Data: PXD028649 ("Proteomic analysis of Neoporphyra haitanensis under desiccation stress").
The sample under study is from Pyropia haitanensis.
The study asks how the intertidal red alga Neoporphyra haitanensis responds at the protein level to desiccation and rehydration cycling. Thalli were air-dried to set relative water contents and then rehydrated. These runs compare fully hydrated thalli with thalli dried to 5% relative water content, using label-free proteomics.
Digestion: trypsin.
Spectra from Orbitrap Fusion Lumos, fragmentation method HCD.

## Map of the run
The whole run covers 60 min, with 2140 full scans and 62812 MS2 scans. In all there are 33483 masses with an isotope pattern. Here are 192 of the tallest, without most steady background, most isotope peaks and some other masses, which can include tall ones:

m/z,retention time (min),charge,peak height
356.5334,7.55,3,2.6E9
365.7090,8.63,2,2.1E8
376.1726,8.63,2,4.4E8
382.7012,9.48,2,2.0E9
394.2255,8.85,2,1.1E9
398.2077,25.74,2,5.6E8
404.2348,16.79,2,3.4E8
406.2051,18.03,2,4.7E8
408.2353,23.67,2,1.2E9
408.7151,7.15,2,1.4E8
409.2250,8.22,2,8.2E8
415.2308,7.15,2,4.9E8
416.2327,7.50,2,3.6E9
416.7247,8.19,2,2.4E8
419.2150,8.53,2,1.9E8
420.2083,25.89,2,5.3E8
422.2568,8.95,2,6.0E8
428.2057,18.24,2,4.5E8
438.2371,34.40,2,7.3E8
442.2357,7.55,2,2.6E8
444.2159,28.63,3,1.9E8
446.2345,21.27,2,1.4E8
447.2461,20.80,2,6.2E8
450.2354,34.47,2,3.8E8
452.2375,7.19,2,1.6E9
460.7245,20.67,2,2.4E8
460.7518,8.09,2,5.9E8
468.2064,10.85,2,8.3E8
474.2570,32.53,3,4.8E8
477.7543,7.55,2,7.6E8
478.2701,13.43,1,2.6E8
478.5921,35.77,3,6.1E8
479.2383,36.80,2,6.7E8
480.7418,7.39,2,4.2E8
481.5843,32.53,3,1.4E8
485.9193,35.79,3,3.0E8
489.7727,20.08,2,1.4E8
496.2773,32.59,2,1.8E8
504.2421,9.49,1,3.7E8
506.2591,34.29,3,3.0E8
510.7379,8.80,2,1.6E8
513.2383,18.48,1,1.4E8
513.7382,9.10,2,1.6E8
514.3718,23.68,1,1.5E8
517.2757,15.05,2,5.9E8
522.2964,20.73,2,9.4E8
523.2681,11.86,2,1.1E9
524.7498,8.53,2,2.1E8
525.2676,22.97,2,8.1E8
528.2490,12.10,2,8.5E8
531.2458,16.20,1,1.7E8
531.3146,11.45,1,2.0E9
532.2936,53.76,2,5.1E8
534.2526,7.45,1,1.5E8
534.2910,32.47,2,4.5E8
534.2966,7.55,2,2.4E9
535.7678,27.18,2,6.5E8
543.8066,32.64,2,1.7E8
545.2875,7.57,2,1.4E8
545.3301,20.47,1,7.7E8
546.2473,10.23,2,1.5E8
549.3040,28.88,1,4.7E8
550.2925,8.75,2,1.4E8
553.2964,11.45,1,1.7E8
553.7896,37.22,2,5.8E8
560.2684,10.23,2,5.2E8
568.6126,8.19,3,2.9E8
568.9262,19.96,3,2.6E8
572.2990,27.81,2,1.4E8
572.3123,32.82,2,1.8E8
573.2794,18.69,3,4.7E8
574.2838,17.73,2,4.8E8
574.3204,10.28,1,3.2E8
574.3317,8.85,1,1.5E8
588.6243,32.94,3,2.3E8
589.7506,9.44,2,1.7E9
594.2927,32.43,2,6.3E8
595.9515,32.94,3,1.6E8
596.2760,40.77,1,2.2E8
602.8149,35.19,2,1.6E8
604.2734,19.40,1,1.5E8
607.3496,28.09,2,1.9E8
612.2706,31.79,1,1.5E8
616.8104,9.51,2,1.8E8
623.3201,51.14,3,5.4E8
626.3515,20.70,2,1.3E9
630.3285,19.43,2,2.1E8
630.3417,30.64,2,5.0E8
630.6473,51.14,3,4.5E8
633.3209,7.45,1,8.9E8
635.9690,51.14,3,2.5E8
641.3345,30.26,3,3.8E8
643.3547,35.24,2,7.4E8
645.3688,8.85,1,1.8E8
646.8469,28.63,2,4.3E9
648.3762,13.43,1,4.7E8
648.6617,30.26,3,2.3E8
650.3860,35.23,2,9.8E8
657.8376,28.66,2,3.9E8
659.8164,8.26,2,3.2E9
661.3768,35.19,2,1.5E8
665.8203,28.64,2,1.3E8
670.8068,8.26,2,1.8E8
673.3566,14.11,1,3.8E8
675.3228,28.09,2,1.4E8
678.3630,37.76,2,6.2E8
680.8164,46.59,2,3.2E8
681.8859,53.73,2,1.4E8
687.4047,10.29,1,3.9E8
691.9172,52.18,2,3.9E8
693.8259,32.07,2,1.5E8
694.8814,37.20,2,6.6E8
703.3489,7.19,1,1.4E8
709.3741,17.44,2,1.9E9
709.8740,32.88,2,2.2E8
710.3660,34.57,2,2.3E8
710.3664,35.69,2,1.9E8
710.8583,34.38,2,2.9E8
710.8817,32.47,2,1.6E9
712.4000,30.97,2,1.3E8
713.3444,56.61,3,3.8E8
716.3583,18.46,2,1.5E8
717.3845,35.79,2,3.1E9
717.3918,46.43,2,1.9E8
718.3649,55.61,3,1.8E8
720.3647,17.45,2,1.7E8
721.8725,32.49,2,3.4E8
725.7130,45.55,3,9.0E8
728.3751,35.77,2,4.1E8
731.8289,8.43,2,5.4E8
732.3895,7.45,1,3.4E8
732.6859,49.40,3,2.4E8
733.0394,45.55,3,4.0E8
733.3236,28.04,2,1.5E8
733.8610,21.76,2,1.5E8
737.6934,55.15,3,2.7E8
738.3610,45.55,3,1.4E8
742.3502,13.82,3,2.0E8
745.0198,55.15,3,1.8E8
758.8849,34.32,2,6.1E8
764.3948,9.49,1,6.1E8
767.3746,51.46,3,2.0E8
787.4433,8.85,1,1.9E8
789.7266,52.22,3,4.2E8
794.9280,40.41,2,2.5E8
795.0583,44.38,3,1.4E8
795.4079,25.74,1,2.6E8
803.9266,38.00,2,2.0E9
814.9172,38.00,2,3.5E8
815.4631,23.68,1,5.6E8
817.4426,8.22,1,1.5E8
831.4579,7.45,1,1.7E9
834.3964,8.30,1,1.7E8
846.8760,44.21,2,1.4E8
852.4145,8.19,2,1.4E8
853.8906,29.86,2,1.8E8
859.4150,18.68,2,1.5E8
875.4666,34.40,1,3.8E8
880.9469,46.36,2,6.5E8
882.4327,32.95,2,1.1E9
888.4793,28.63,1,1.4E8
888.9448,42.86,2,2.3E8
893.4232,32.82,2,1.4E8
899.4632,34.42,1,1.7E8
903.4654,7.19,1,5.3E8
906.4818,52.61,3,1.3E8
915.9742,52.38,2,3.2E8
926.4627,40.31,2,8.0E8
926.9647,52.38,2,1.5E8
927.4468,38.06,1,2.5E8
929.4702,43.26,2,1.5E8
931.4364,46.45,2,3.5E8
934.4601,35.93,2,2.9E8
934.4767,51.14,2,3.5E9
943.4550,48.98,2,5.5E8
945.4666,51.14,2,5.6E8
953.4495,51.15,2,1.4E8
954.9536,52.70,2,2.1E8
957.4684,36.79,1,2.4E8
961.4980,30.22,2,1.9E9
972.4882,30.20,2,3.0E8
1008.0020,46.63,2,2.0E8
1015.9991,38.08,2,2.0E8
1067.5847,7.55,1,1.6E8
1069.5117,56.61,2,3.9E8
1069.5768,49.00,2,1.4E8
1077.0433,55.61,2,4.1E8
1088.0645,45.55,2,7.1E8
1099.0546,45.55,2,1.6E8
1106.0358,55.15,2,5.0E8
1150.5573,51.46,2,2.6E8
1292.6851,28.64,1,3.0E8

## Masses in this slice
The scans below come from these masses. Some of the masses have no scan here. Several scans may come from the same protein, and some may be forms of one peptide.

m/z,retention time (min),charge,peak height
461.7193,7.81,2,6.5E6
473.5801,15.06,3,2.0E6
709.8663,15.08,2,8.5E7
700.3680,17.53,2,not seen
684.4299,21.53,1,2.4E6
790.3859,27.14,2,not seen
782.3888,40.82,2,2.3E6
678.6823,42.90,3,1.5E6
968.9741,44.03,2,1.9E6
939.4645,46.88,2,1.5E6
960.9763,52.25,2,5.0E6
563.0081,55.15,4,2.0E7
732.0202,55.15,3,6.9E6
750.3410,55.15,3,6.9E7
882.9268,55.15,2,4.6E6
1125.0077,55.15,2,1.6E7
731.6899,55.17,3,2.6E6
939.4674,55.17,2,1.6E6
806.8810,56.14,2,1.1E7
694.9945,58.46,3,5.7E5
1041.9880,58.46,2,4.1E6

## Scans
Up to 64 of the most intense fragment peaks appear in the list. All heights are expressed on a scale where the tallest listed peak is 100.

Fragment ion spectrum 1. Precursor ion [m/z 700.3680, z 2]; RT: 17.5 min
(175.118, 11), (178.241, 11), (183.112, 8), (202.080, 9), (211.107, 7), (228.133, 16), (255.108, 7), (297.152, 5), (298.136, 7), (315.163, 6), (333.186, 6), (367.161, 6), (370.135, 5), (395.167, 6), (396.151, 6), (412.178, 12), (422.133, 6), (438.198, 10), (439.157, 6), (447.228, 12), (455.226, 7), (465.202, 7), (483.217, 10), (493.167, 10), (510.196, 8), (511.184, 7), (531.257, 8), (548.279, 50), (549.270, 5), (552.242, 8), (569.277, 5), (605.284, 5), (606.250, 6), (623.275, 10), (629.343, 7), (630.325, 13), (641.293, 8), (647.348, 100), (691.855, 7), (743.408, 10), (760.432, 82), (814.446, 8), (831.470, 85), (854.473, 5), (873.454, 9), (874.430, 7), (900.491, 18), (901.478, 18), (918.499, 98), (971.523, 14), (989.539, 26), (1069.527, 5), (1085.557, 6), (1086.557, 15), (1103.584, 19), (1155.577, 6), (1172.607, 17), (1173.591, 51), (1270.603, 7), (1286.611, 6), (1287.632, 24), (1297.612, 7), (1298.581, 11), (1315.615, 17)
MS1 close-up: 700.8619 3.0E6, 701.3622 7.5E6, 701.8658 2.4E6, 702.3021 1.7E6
Assignment: INS[Dehydrated]NASAIVTNSAR
Confidence in the match: probable
Source protein: C-phycocyanin beta chain (cpcB, Q1XDB0, Pyropia yezoensis)
Labelled peaks: 175.118 y1; 202.080 int(NS); 211.107 b2-NH3; 228.133 b2; 255.108 int(S[Dehydrated]NA); 297.152 b3; 333.186 y3; 447.228 y4; 465.202 b5-NH3; 531.257 y5-NH3; 548.279 y5; 552.242 b6-NH3; 569.277 b6; 623.275 b7-NH3; 629.343 y6-H2O; 630.325 y6-NH3; 647.348 y6; 691.855 parent-NH3^2; 743.408 y7-NH3; 760.432 y7; 814.446 y8-NH3; 831.470 y8; 900.491 y9-H2O; 901.478 y9-NH3; 918.499 y9; 971.523 y10-H2O; 989.539 y10; 1085.557 y11-H2O; 1086.557 y11-NH3; 1103.584 y11; 1155.577 y12-NH3; 1172.607 y12

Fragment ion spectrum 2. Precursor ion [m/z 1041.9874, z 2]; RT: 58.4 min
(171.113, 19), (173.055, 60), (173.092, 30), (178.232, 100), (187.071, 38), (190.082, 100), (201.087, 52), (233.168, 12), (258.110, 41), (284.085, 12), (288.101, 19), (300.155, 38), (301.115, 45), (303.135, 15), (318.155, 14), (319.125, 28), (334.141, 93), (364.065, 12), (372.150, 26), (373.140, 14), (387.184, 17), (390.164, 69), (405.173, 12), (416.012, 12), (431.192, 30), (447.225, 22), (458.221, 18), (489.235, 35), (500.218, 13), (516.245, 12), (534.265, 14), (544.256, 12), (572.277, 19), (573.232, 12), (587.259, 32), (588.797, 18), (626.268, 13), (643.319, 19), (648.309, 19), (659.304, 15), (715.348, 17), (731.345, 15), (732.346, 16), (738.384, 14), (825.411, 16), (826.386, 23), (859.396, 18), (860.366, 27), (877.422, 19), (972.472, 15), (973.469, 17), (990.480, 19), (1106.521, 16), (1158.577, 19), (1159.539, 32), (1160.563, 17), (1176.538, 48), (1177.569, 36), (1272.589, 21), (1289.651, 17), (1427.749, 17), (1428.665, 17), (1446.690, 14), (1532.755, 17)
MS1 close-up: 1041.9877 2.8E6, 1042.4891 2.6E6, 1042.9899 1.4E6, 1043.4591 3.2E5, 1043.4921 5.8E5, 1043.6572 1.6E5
Assignment: GEFLSNTQLDALSSMVAEGN
Confidence in the match: confident
Source protein: C-phycocyanin beta chain (cpcB, Q1XDB0, Pyropia yezoensis)
Labelled peaks: 171.113 int(VA); 173.055 y2-NH3; 173.092 int(AE-CO); 187.071 b2; 190.082 y2; 201.087 int(AE); 258.110 int(AEG); 300.155 int(LDA); 301.115 y3-H2O; 319.125 y3; 334.141 b3; 372.150 y4-H2O; 373.140 y4-NH3; 390.164 y4; 431.192 int(SNTQ); 447.225 b4; 489.235 y5; 516.245 b5-H2O; 534.265 b5; 648.309 b6; 731.345 b7-H2O; 859.396 b8-H2O; 860.366 b8-NH3; 877.422 b8; 972.472 b9-H2O; 973.469 b9-NH3; 990.480 b9; 1159.539 b11-NH3; 1176.538 b11; 1272.589 b12-NH3; 1289.651 b12; 1446.690 b14-NH3

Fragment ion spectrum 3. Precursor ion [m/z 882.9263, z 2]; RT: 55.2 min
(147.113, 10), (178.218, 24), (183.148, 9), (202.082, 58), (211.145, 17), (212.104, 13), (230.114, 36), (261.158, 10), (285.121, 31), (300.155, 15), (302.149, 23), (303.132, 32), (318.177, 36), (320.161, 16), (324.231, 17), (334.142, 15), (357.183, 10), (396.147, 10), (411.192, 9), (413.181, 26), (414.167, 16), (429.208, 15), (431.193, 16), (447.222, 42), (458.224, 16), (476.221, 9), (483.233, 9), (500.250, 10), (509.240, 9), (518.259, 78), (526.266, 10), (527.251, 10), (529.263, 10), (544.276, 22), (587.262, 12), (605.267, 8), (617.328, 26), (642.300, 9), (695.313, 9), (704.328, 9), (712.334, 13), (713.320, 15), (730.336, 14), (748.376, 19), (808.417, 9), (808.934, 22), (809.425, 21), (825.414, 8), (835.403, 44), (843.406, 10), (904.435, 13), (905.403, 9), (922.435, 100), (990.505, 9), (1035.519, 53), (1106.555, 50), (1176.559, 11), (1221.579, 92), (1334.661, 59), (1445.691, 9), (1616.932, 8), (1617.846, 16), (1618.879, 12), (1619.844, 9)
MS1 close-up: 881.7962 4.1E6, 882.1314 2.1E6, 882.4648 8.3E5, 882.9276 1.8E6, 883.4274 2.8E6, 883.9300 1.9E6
Assignment: SNTQLDALSSMVAEGNK
Confidence in the match: confident
Source protein: C-phycocyanin beta chain (cpcB, Q1XDB0, Pyropia yezoensis)
Labelled peaks: 147.113 y1; 202.082 b2; 212.104 int(TQ-H2O); 230.114 int(TQ); 261.158 y2; 285.121 b3-H2O; 300.155 int(LDA); 303.132 b3; 318.177 y3; 413.181 b4-H2O; 414.167 b4-NH3; 429.208 y4-H2O; 431.193 b4; 447.222 y4; 458.224 int(TQLD); 500.250 y5-H2O; 518.259 y5; 526.266 b5-H2O; 527.251 b5-NH3; 544.276 b5; 617.328 y6; 712.334 b7-H2O; 713.320 b7-NH3; 730.336 b7; 748.376 y7; 825.414 b8-H2O; 835.403 y8; 904.435 y9-H2O; 905.403 y9-NH3; 922.435 y9; 1035.519 y10; 1106.555 y11; 1221.579 y12; 1334.661 y13; 1445.691 y14-NH3

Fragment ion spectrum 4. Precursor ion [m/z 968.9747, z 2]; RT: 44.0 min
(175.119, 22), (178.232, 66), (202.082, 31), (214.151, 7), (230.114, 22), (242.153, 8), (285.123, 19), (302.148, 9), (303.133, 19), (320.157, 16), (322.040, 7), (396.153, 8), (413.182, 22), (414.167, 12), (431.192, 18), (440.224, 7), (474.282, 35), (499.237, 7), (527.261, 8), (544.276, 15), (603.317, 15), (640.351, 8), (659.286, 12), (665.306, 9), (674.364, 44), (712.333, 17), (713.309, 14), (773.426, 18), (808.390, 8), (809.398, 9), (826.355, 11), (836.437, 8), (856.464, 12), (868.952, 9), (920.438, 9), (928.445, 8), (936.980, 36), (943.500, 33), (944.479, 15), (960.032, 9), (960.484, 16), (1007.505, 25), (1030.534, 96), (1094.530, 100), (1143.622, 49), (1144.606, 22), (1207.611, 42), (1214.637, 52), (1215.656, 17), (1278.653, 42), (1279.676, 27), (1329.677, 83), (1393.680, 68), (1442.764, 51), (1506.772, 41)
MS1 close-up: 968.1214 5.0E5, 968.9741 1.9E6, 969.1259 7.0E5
Against scan 3, the neutral mass is about 172.10 Da heavier. Shared peaks include that scan's b2, b3, b4 and b5. Shifted by that mass: that scan's y8 to 1007.505 (y9 here), y9 to 1094.530 (y10 here), y10 to 1207.611 (y11 here), y11 to 1278.653 (y12 here), y12 to 1393.680 (y13 here).
Assignment: SNTQLDALSSM[Oxidation]VAEGNKR
Confidence in the match: confident
Source protein: C-phycocyanin beta chain (cpcB, Q1XDB0, Pyropia yezoensis)
Labelled peaks: 175.119 y1; 202.082 b2; 230.114 int(TQ); 242.153 int(QL); 285.123 b3-H2O; 303.133 b3; 413.182 b4-H2O; 414.167 b4-NH3; 431.192 b4; 474.282 y4; 544.276 b5; 603.317 y5; 674.364 y6; 712.333 b7-H2O; 713.309 b7-NH3; 773.426 y7; 809.398 y15-NH3^2; 856.464 y8-CH4SO; 936.980 parent-CH4SO^2; 943.500 y9-CH4SO; 1007.505 y9; 1030.534 y10-CH4SO; 1094.530 y10; 1143.622 y11-CH4SO; 1207.611 y11; 1278.653 y12; 1329.677 y13-CH4SO; 1393.680 y13; 1442.764 y14-CH4SO; 1506.772 y14

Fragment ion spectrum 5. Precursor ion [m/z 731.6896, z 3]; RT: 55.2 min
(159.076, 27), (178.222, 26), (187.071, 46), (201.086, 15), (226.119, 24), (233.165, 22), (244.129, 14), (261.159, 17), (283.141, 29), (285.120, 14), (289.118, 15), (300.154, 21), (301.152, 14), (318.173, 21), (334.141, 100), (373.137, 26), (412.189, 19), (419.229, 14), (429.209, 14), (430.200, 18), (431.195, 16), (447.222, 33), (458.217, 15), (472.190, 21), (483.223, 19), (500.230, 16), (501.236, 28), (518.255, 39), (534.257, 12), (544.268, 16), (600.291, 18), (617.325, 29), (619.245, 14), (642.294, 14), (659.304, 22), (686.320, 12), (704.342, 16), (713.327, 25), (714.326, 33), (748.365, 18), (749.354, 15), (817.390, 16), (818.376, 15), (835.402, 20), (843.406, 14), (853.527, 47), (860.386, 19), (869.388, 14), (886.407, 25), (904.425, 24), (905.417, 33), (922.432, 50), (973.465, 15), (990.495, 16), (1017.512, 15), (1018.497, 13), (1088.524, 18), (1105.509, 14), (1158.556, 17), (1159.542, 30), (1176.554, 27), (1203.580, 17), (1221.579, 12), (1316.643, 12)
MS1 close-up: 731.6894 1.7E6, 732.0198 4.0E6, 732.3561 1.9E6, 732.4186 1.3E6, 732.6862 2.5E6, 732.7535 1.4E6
Assignment: no peptide assigned

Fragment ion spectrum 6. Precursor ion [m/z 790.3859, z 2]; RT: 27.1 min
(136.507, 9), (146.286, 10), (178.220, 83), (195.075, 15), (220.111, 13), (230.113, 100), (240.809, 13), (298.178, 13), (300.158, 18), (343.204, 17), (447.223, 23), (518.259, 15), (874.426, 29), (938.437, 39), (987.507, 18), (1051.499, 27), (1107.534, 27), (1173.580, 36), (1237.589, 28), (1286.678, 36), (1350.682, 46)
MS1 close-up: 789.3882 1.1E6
Assignment: TQLDALSSM[Oxidation]VAEGNK
Confidence in the match: probable
Source protein: C-phycocyanin beta chain (cpcB, Q1XDB0, Pyropia yezoensis)
Labelled peaks: 230.113 b2; 300.158 int(LDA); 343.204 b3; 447.223 y4; 518.259 y5; 938.437 y9; 1051.499 y10; 1173.580 y12-CH4SO; 1237.589 y12; 1286.678 y13-CH4SO; 1350.682 y13

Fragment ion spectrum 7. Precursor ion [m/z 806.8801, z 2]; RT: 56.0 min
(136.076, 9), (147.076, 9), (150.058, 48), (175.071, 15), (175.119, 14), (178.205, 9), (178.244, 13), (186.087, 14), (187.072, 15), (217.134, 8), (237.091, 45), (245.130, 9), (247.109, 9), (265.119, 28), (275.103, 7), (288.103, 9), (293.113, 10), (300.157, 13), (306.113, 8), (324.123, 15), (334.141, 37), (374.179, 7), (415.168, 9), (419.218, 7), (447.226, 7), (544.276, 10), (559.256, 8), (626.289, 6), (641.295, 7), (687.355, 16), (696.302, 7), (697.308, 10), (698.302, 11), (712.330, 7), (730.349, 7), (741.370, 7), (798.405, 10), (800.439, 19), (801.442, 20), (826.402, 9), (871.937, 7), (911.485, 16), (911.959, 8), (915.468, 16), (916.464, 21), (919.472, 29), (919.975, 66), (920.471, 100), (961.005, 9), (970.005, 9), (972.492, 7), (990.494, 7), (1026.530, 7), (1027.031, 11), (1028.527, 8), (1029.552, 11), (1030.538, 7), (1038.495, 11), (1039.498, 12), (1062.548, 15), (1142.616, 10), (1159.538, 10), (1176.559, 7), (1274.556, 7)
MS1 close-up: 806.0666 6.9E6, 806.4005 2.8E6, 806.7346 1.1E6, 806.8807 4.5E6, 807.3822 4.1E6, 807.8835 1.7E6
Relative to scan 2, the neutral mass is about 470.21 Da lighter. Shared peaks include scan 2's b2, b3, b4, b9 and b11.
Assignment: GEFLSNTQLDALSSM
Confidence in the match: confident
Source protein: C-phycocyanin beta chain (cpcB, Q1XDB0, Pyropia yezoensis)
Labelled peaks: 150.058 y1; 187.072 b2; 237.091 y2; 300.157 int(LDA); 306.113 y3-H2O; 324.123 y3; 334.141 b3; 447.226 b4; 972.492 b9-H2O; 990.494 b9; 1159.538 b11-NH3; 1176.559 b11

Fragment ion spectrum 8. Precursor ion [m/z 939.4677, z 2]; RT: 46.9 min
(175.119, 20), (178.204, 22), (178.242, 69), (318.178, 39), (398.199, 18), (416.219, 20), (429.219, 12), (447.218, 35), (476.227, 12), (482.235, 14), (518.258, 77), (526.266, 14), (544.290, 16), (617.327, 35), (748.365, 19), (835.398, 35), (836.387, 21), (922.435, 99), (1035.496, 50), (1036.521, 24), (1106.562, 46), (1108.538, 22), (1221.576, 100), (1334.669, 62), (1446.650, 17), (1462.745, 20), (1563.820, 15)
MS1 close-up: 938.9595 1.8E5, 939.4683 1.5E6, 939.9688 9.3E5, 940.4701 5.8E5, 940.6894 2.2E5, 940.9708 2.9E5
Against scan 3, this peptide measures about 113.08 Da heavier. The peaks in common include that scan's y6, y7, y8, y9, y10, y11, y12 and y13. Moved by the same mass: scan 3's b3 to 416.219 (b4 here).
Assignment: LSNTQLDALSSMVAEGNK
Confidence in the match: confident
Source protein: C-phycocyanin beta chain (cpcB, Q1XDB0, Pyropia yezoensis)
Labelled peaks: 318.178 y3; 398.199 b4-H2O; 416.219 b4; 447.218 y4; 518.258 y5; 526.266 b5-H2O; 617.327 y6; 748.365 y7; 835.398 y8; 922.435 y9; 1035.496 y10; 1106.562 y11; 1221.576 y12; 1334.669 y13; 1462.745 y14

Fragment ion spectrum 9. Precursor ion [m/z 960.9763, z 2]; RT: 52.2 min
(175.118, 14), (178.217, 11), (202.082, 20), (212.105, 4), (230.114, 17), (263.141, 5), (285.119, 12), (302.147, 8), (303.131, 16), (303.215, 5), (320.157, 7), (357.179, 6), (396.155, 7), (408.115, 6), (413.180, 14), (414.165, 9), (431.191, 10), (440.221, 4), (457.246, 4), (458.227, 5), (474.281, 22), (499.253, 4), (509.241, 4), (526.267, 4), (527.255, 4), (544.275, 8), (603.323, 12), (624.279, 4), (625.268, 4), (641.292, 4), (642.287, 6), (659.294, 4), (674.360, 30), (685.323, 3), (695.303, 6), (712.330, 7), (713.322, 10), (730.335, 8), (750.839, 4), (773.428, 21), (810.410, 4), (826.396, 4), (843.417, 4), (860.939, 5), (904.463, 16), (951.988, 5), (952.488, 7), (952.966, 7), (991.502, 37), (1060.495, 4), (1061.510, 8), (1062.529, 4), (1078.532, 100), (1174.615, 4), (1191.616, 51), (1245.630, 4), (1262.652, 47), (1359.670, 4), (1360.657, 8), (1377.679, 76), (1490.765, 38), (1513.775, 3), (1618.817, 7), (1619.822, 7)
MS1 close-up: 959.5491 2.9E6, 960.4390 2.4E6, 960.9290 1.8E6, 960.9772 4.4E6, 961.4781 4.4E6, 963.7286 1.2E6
Against scan 4, this peptide measures about 16.00 Da lighter. Recurring here: that scan's b3, b4, b5, y1, y4, y5, y6 and y7. Shifted by that mass: scan 4's y9 to 991.502, y10 to 1078.532, y11 to 1191.616, y12 to 1262.652, y13 to 1377.679.
Assignment: SNTQLDALSSMVAEGNKR
Confidence in the match: confident
Source protein: C-phycocyanin beta chain (cpcB, Q1XDB0, Pyropia yezoensis)
Labelled peaks: 175.118 y1; 202.082 b2; 212.105 int(TQ-H2O); 230.114 int(TQ); 285.119 b3-H2O; 303.131 b3; 303.215 y2; 357.179 int(QLD); 413.180 b4-H2O; 414.165 b4-NH3; 431.191 b4; 457.246 y4-NH3; 458.227 int(TQLD); 474.281 y4; 526.267 b5-H2O; 527.255 b5-NH3; 544.275 b5; 603.323 y5; 641.292 b6-H2O; 659.294 b6; 674.360 y6; 712.330 b7-H2O; 713.322 b7-NH3; 730.335 b7; 773.428 y7; 826.396 b8-NH3; 843.417 b8; 904.463 y8; 951.988 parent-H2O^2; 952.488 parent-H2O^2 M+1; 991.502 y9; 1061.510 y10-NH3; 1078.532 y10; 1191.616 y11; 1245.630 y12-NH3; 1262.652 y12; 1359.670 y13-H2O; 1360.657 y13-NH3; 1377.679 y13; 1490.765 y14; 1618.817 y15; 1619.822 y15 M+1

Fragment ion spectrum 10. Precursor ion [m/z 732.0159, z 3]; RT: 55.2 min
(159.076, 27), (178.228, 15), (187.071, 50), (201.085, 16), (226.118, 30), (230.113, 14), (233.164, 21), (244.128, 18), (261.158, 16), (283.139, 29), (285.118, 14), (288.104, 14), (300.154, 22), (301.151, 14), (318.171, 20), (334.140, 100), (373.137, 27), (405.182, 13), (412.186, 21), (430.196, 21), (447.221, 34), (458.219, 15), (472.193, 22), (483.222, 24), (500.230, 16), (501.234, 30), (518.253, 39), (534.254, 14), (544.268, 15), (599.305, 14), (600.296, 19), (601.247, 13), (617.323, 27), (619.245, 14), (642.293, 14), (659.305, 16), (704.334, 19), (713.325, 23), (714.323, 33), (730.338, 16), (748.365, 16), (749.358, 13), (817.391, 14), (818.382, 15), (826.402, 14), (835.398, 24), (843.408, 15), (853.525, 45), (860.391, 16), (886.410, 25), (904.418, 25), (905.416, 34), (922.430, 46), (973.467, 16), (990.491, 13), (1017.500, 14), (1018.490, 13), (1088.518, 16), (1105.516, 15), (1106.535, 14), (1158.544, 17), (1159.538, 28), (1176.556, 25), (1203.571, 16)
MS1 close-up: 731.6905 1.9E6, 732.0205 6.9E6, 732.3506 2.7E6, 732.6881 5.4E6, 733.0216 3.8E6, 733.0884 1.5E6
Assignment: unknown

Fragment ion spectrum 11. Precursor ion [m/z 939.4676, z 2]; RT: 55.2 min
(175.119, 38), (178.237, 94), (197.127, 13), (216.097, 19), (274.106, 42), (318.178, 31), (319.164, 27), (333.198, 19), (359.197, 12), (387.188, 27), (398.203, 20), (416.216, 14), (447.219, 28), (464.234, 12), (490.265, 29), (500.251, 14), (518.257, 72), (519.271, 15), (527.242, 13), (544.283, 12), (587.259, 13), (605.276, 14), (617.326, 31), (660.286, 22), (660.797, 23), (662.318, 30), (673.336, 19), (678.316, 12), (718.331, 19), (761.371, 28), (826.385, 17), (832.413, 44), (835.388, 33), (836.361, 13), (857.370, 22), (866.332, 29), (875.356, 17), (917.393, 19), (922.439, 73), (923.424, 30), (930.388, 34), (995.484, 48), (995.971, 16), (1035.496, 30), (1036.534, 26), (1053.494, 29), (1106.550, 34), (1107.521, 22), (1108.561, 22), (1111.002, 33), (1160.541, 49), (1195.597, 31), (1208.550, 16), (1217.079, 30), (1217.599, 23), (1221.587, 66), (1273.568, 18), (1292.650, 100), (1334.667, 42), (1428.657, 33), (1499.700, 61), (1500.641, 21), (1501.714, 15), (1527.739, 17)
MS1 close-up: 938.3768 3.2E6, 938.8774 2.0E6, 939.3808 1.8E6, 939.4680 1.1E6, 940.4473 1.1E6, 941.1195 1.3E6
Same precursor as scan 8, but 8 min later. Recurring here: scan 8's y5, y6, y8, y9, y10, y11, y12 and y13.
Assignment: LSNTQLDALSSMVAEGNK
Confidence in the match: confident
Source protein: C-phycocyanin beta chain (cpcB, Q1XDB0, Pyropia yezoensis)
Labelled peaks: 318.178 y3; 387.188 int(DALS); 398.203 b4-H2O; 416.216 b4; 447.219 y4; 500.251 y5-H2O; 518.257 y5; 527.242 b5-NH3; 544.283 b5; 617.326 y6; 826.385 b8-NH3; 835.388 y8; 922.439 y9; 1035.496 y10; 1106.550 y11; 1221.587 y12; 1334.667 y13

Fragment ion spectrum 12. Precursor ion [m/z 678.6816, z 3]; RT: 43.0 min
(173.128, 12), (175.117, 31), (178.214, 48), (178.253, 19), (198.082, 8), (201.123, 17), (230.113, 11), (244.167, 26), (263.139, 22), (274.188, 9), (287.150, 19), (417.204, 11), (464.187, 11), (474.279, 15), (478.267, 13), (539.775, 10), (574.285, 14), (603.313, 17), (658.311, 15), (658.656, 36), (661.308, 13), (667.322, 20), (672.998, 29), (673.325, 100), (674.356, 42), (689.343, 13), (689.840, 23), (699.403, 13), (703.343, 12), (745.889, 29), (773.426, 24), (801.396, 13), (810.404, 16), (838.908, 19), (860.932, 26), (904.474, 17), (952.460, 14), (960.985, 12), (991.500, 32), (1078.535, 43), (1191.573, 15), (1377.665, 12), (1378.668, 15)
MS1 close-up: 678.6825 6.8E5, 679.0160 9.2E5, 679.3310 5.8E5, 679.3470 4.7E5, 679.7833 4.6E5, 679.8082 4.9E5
Against scan 9, this peptide measures about 113.08 Da heavier. The peaks in common include that scan's y4, y5, y6, y7, y8, y9, y10 and y13.
Assignment: LSNTQLDALSSMVAEGNKR
Confidence in the match: confident
Source protein: C-phycocyanin beta chain (cpcB, Q1XDB0, Pyropia yezoensis)
Labelled peaks: 173.128 a2; 175.117 y1; 201.123 b2; 230.113 int(TQ); 474.279 y4; 539.775 y10^2; 603.313 y5; 672.998 parent-NH3^3; 674.356 y6; 689.343 y13^2; 745.889 y14^2; 773.426 y7; 801.396 y15-NH3^2; 904.474 y8; 952.460 y18-NH3^2; 960.985 y18^2; 991.500 y9; 1078.535 y10; 1377.665 y13; 1378.668 y13 M+1

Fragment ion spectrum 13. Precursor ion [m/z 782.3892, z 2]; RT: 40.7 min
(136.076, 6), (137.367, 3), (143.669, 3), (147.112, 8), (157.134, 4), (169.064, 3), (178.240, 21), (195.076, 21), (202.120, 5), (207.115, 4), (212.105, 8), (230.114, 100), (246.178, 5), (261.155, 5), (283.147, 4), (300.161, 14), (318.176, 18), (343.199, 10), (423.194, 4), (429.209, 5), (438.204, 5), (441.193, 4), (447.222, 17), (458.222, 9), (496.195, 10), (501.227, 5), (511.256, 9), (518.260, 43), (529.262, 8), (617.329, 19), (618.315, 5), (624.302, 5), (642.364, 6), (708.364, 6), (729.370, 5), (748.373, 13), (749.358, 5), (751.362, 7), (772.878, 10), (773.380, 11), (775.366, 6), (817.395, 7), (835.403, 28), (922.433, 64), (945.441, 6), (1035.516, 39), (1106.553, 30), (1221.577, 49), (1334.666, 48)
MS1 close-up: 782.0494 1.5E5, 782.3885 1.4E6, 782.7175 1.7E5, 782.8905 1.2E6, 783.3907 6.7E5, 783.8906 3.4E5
Against scan 6, the neutral mass is about 15.99 Da lighter. Shared peaks include that scan's b2, b3, y4 and y5. Shifted by that mass: scan 6's y9 to 922.433, y10 to 1035.516, y12 to 1221.577, y13 to 1334.666.
Assignment: TQLDALSSMVAEGNK
Confidence in the match: confident
Source protein: C-phycocyanin beta chain (cpcB, Q1XDB0, Pyropia yezoensis)
Labelled peaks: 147.112 y1; 202.120 a2; 212.105 b2-H2O; 230.114 b2; 261.155 y2; 318.176 y3; 343.199 b3; 429.209 y4-H2O; 441.193 b4-NH3; 447.222 y4; 458.222 b4; 501.227 y5-NH3; 511.256 b5-H2O; 518.260 y5; 529.262 b5; 617.329 y6; 729.370 b7; 748.373 y7; 773.380 parent-H2O^2; 817.395 y8-H2O; 835.403 y8; 922.433 y9; 1035.516 y10; 1106.553 y11; 1221.577 y12; 1334.666 y13

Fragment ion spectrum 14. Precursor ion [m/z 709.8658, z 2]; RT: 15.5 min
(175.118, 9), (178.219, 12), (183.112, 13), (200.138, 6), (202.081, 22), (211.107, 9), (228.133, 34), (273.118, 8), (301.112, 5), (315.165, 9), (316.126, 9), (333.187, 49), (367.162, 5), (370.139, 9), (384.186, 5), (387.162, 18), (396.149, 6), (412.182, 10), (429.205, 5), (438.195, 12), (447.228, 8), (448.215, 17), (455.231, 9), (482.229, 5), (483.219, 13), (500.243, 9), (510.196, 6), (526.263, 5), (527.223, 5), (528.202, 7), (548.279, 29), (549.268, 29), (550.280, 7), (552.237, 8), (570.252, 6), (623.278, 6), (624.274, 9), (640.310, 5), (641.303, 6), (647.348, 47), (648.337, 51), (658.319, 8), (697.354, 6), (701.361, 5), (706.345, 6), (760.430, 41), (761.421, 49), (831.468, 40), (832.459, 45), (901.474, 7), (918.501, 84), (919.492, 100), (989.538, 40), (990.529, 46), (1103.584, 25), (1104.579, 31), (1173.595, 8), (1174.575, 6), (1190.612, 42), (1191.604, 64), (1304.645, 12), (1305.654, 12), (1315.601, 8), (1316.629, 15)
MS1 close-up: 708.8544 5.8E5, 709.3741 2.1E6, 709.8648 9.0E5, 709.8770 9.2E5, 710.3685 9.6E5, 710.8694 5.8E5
Against scan 1, the neutral mass is about 19.00 Da heavier. Shared peaks include that scan's b2, y1 and y3. Moved by the same mass: scan 1's y12 to 1191.604.
Assignment: INSNASAIVTN[Deamidated]SAR
Confidence in the match: confident
Source protein: C-phycocyanin beta chain (cpcB, Q1XDB0, Pyropia yezoensis)
Labelled peaks: 175.118 y1; 200.138 a2; 211.107 b2-NH3; 228.133 b2; 315.165 b3; 316.126 int(NSN); 333.187 y3; 387.162 int(NSNA); 412.182 b4-NH3; 429.205 b4; 448.215 y4; 482.229 b5-H2O; 483.219 b5-NH3; 500.243 b5; 549.268 y5; 570.252 b6-NH3; 640.310 b7-H2O; 641.303 b7-NH3; 648.337 y6; 658.319 b7; 701.361 parent-NH3^2; 761.421 y7; 832.459 y8; 901.474 y9-H2O; 919.492 y9; 990.529 y10; 1104.579 y11; 1173.595 b12; 1174.575 y12-NH3; 1191.604 y12; 1305.654 y13

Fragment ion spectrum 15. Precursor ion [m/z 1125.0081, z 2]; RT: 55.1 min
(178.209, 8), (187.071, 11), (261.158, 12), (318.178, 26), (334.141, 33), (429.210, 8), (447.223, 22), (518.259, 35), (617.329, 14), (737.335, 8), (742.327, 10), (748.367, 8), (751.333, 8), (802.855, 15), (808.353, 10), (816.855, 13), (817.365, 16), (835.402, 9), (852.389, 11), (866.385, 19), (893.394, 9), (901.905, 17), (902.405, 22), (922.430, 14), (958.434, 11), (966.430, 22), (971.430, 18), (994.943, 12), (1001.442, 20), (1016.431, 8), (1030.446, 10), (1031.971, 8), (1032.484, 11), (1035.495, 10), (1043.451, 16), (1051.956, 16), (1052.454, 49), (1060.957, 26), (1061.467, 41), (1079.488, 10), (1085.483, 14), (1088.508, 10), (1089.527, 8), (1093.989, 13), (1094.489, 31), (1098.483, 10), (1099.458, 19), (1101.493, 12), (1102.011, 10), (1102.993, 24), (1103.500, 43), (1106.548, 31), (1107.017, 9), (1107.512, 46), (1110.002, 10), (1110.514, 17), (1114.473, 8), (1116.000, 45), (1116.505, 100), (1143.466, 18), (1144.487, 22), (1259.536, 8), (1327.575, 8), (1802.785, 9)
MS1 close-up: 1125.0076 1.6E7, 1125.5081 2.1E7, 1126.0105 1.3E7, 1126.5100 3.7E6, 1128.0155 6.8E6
Compared with scan 2, the neutral mass is about 166.04 Da heavier. The peaks in common include that scan's b2, b3 and b4.
Assignment: GEFLSNTQLDALSSMVAEGNK + a calcium ion in place of two protons (+37.947 Da) (site open)
Confidence in the match: probable
Source protein: C-phycocyanin beta chain (cpcB, Q1XDB0, Pyropia yezoensis)
Labelled peaks: 187.071 b2; 261.158 y2; 318.178 y3; 334.141 b3; 429.210 b4-H2O; 447.223 b4; 518.259 y5; 617.329 y6; 742.327 y14-NH3^2; 748.367 y7; 835.402 y8; 893.394 y17-NH3^2; 901.905 y17^2; 902.405 y17^2 M+1; 922.430 y9; 958.434 y18^2; 1031.971 y19^2; 1035.495 y10; 1089.527 y11-NH3; 1106.548 y11; 1116.000 parent-H2O^2; 1116.505 parent-NH3^2; 1143.466 b10; 1259.536 y12; 1327.575 b12; 1802.785 b17

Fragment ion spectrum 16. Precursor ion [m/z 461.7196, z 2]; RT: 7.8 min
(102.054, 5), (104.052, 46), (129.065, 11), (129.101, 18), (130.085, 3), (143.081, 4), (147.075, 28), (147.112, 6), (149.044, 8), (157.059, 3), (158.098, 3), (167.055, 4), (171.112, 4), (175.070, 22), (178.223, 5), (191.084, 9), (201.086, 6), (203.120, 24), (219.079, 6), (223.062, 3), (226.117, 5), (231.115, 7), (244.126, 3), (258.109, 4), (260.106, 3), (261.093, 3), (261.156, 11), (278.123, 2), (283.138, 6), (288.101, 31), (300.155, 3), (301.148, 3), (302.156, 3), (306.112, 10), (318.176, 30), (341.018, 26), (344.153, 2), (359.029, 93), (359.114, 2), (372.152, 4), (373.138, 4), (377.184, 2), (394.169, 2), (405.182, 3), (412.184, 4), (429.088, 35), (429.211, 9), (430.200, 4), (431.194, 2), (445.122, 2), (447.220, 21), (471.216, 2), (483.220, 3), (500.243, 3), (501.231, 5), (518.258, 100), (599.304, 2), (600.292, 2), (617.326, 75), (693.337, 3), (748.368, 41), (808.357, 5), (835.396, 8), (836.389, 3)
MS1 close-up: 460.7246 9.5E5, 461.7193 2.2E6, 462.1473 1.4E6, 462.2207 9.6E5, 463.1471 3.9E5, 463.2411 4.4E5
Relative to scan 13, this peptide measures about 641.34 Da lighter. The peaks in common include scan 13's y1, y2, y3, y4, y5, y6, y7 and y8.
Assignment: SSMVAEGNK
Confidence in the match: confident
Source protein: C-phycocyanin beta chain (cpcB, Q1XDB0, Pyropia yezoensis)
Labelled peaks: 102.054 Imm-E; 104.052 Imm-M; 129.101 y1-H2O; 130.085 y1-NH3; 147.075 a2; 147.112 y1; 157.059 b2-H2O; 171.112 int(VA); 175.070 b2; 191.084 int(SM-CO); 201.086 int(AE); 203.120 int(MV-CO); 219.079 int(SM); 231.115 int(MV); 244.126 y2-NH3; 258.109 int(AEG); 261.156 y2; 288.101 b3-H2O; 300.155 int(VAE); 301.148 y3-NH3; 302.156 int(MVA); 306.112 b3; 318.176 y3; 372.152 int(AEGN); 377.184 a4; 405.182 b4; 429.211 y4-H2O; 430.200 y4-NH3; 431.194 int(MVAE); 447.220 y4; 500.243 y5-H2O; 501.231 y5-NH3; 518.258 y5; 600.292 y6-NH3; 617.326 y6; 748.368 y7; 835.396 y8

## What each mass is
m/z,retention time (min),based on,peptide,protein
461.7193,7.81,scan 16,SSMVAEGNK,cpcB
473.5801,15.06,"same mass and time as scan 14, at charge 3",INSNASAIVTN[Deamidated]SAR,cpcB
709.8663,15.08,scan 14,INSNASAIVTN[Deamidated]SAR,cpcB
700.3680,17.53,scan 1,INS[Dehydrated]NASAIVTNSAR,cpcB
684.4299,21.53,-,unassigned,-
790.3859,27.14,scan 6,TQLDALSSM[Oxidation]VAEGNK,cpcB
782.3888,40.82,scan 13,TQLDALSSMVAEGNK,cpcB
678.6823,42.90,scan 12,LSNTQLDALSSMVAEGNKR,cpcB
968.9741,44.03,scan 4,SNTQLDALSSM[Oxidation]VAEGNKR,cpcB
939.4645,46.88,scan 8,LSNTQLDALSSMVAEGNK,cpcB
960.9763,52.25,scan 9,SNTQLDALSSMVAEGNKR,cpcB
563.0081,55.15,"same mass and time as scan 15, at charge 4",GEFLSNTQLDALSSMVAEGNK + a calcium ion in place of two protons (+37.947 Da) (site open),cpcB
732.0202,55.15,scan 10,unassigned,-
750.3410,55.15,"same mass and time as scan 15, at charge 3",GEFLSNTQLDALSSMVAEGNK + a calcium ion in place of two protons (+37.947 Da) (site open),cpcB
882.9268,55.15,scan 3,SNTQLDALSSMVAEGNK,cpcB
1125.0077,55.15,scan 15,"GEFLSNTQLDALSSMVAEGNK, carrying a calcium ion in place of two protons (+37.947 Da) at an undetermined site",cpcB
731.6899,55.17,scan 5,unassigned,-
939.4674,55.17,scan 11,LSNTQLDALSSMVAEGNK,cpcB
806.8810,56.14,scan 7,GEFLSNTQLDALSSM,cpcB
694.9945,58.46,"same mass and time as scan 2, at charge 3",GEFLSNTQLDALSSMVAEGN,cpcB
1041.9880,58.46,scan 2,GEFLSNTQLDALSSMVAEGN,cpcB

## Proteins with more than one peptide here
- Scans 1, 2, 3, 4, 6, 7, 8, 9, 11, 12, 13, 14, 15 and 16: 10 peptides of C-phycocyanin beta chain (cpcB, Q1XDB0, Pyropia yezoensis). These scans cover residues 16-37 and 44-57 of its 172 residues.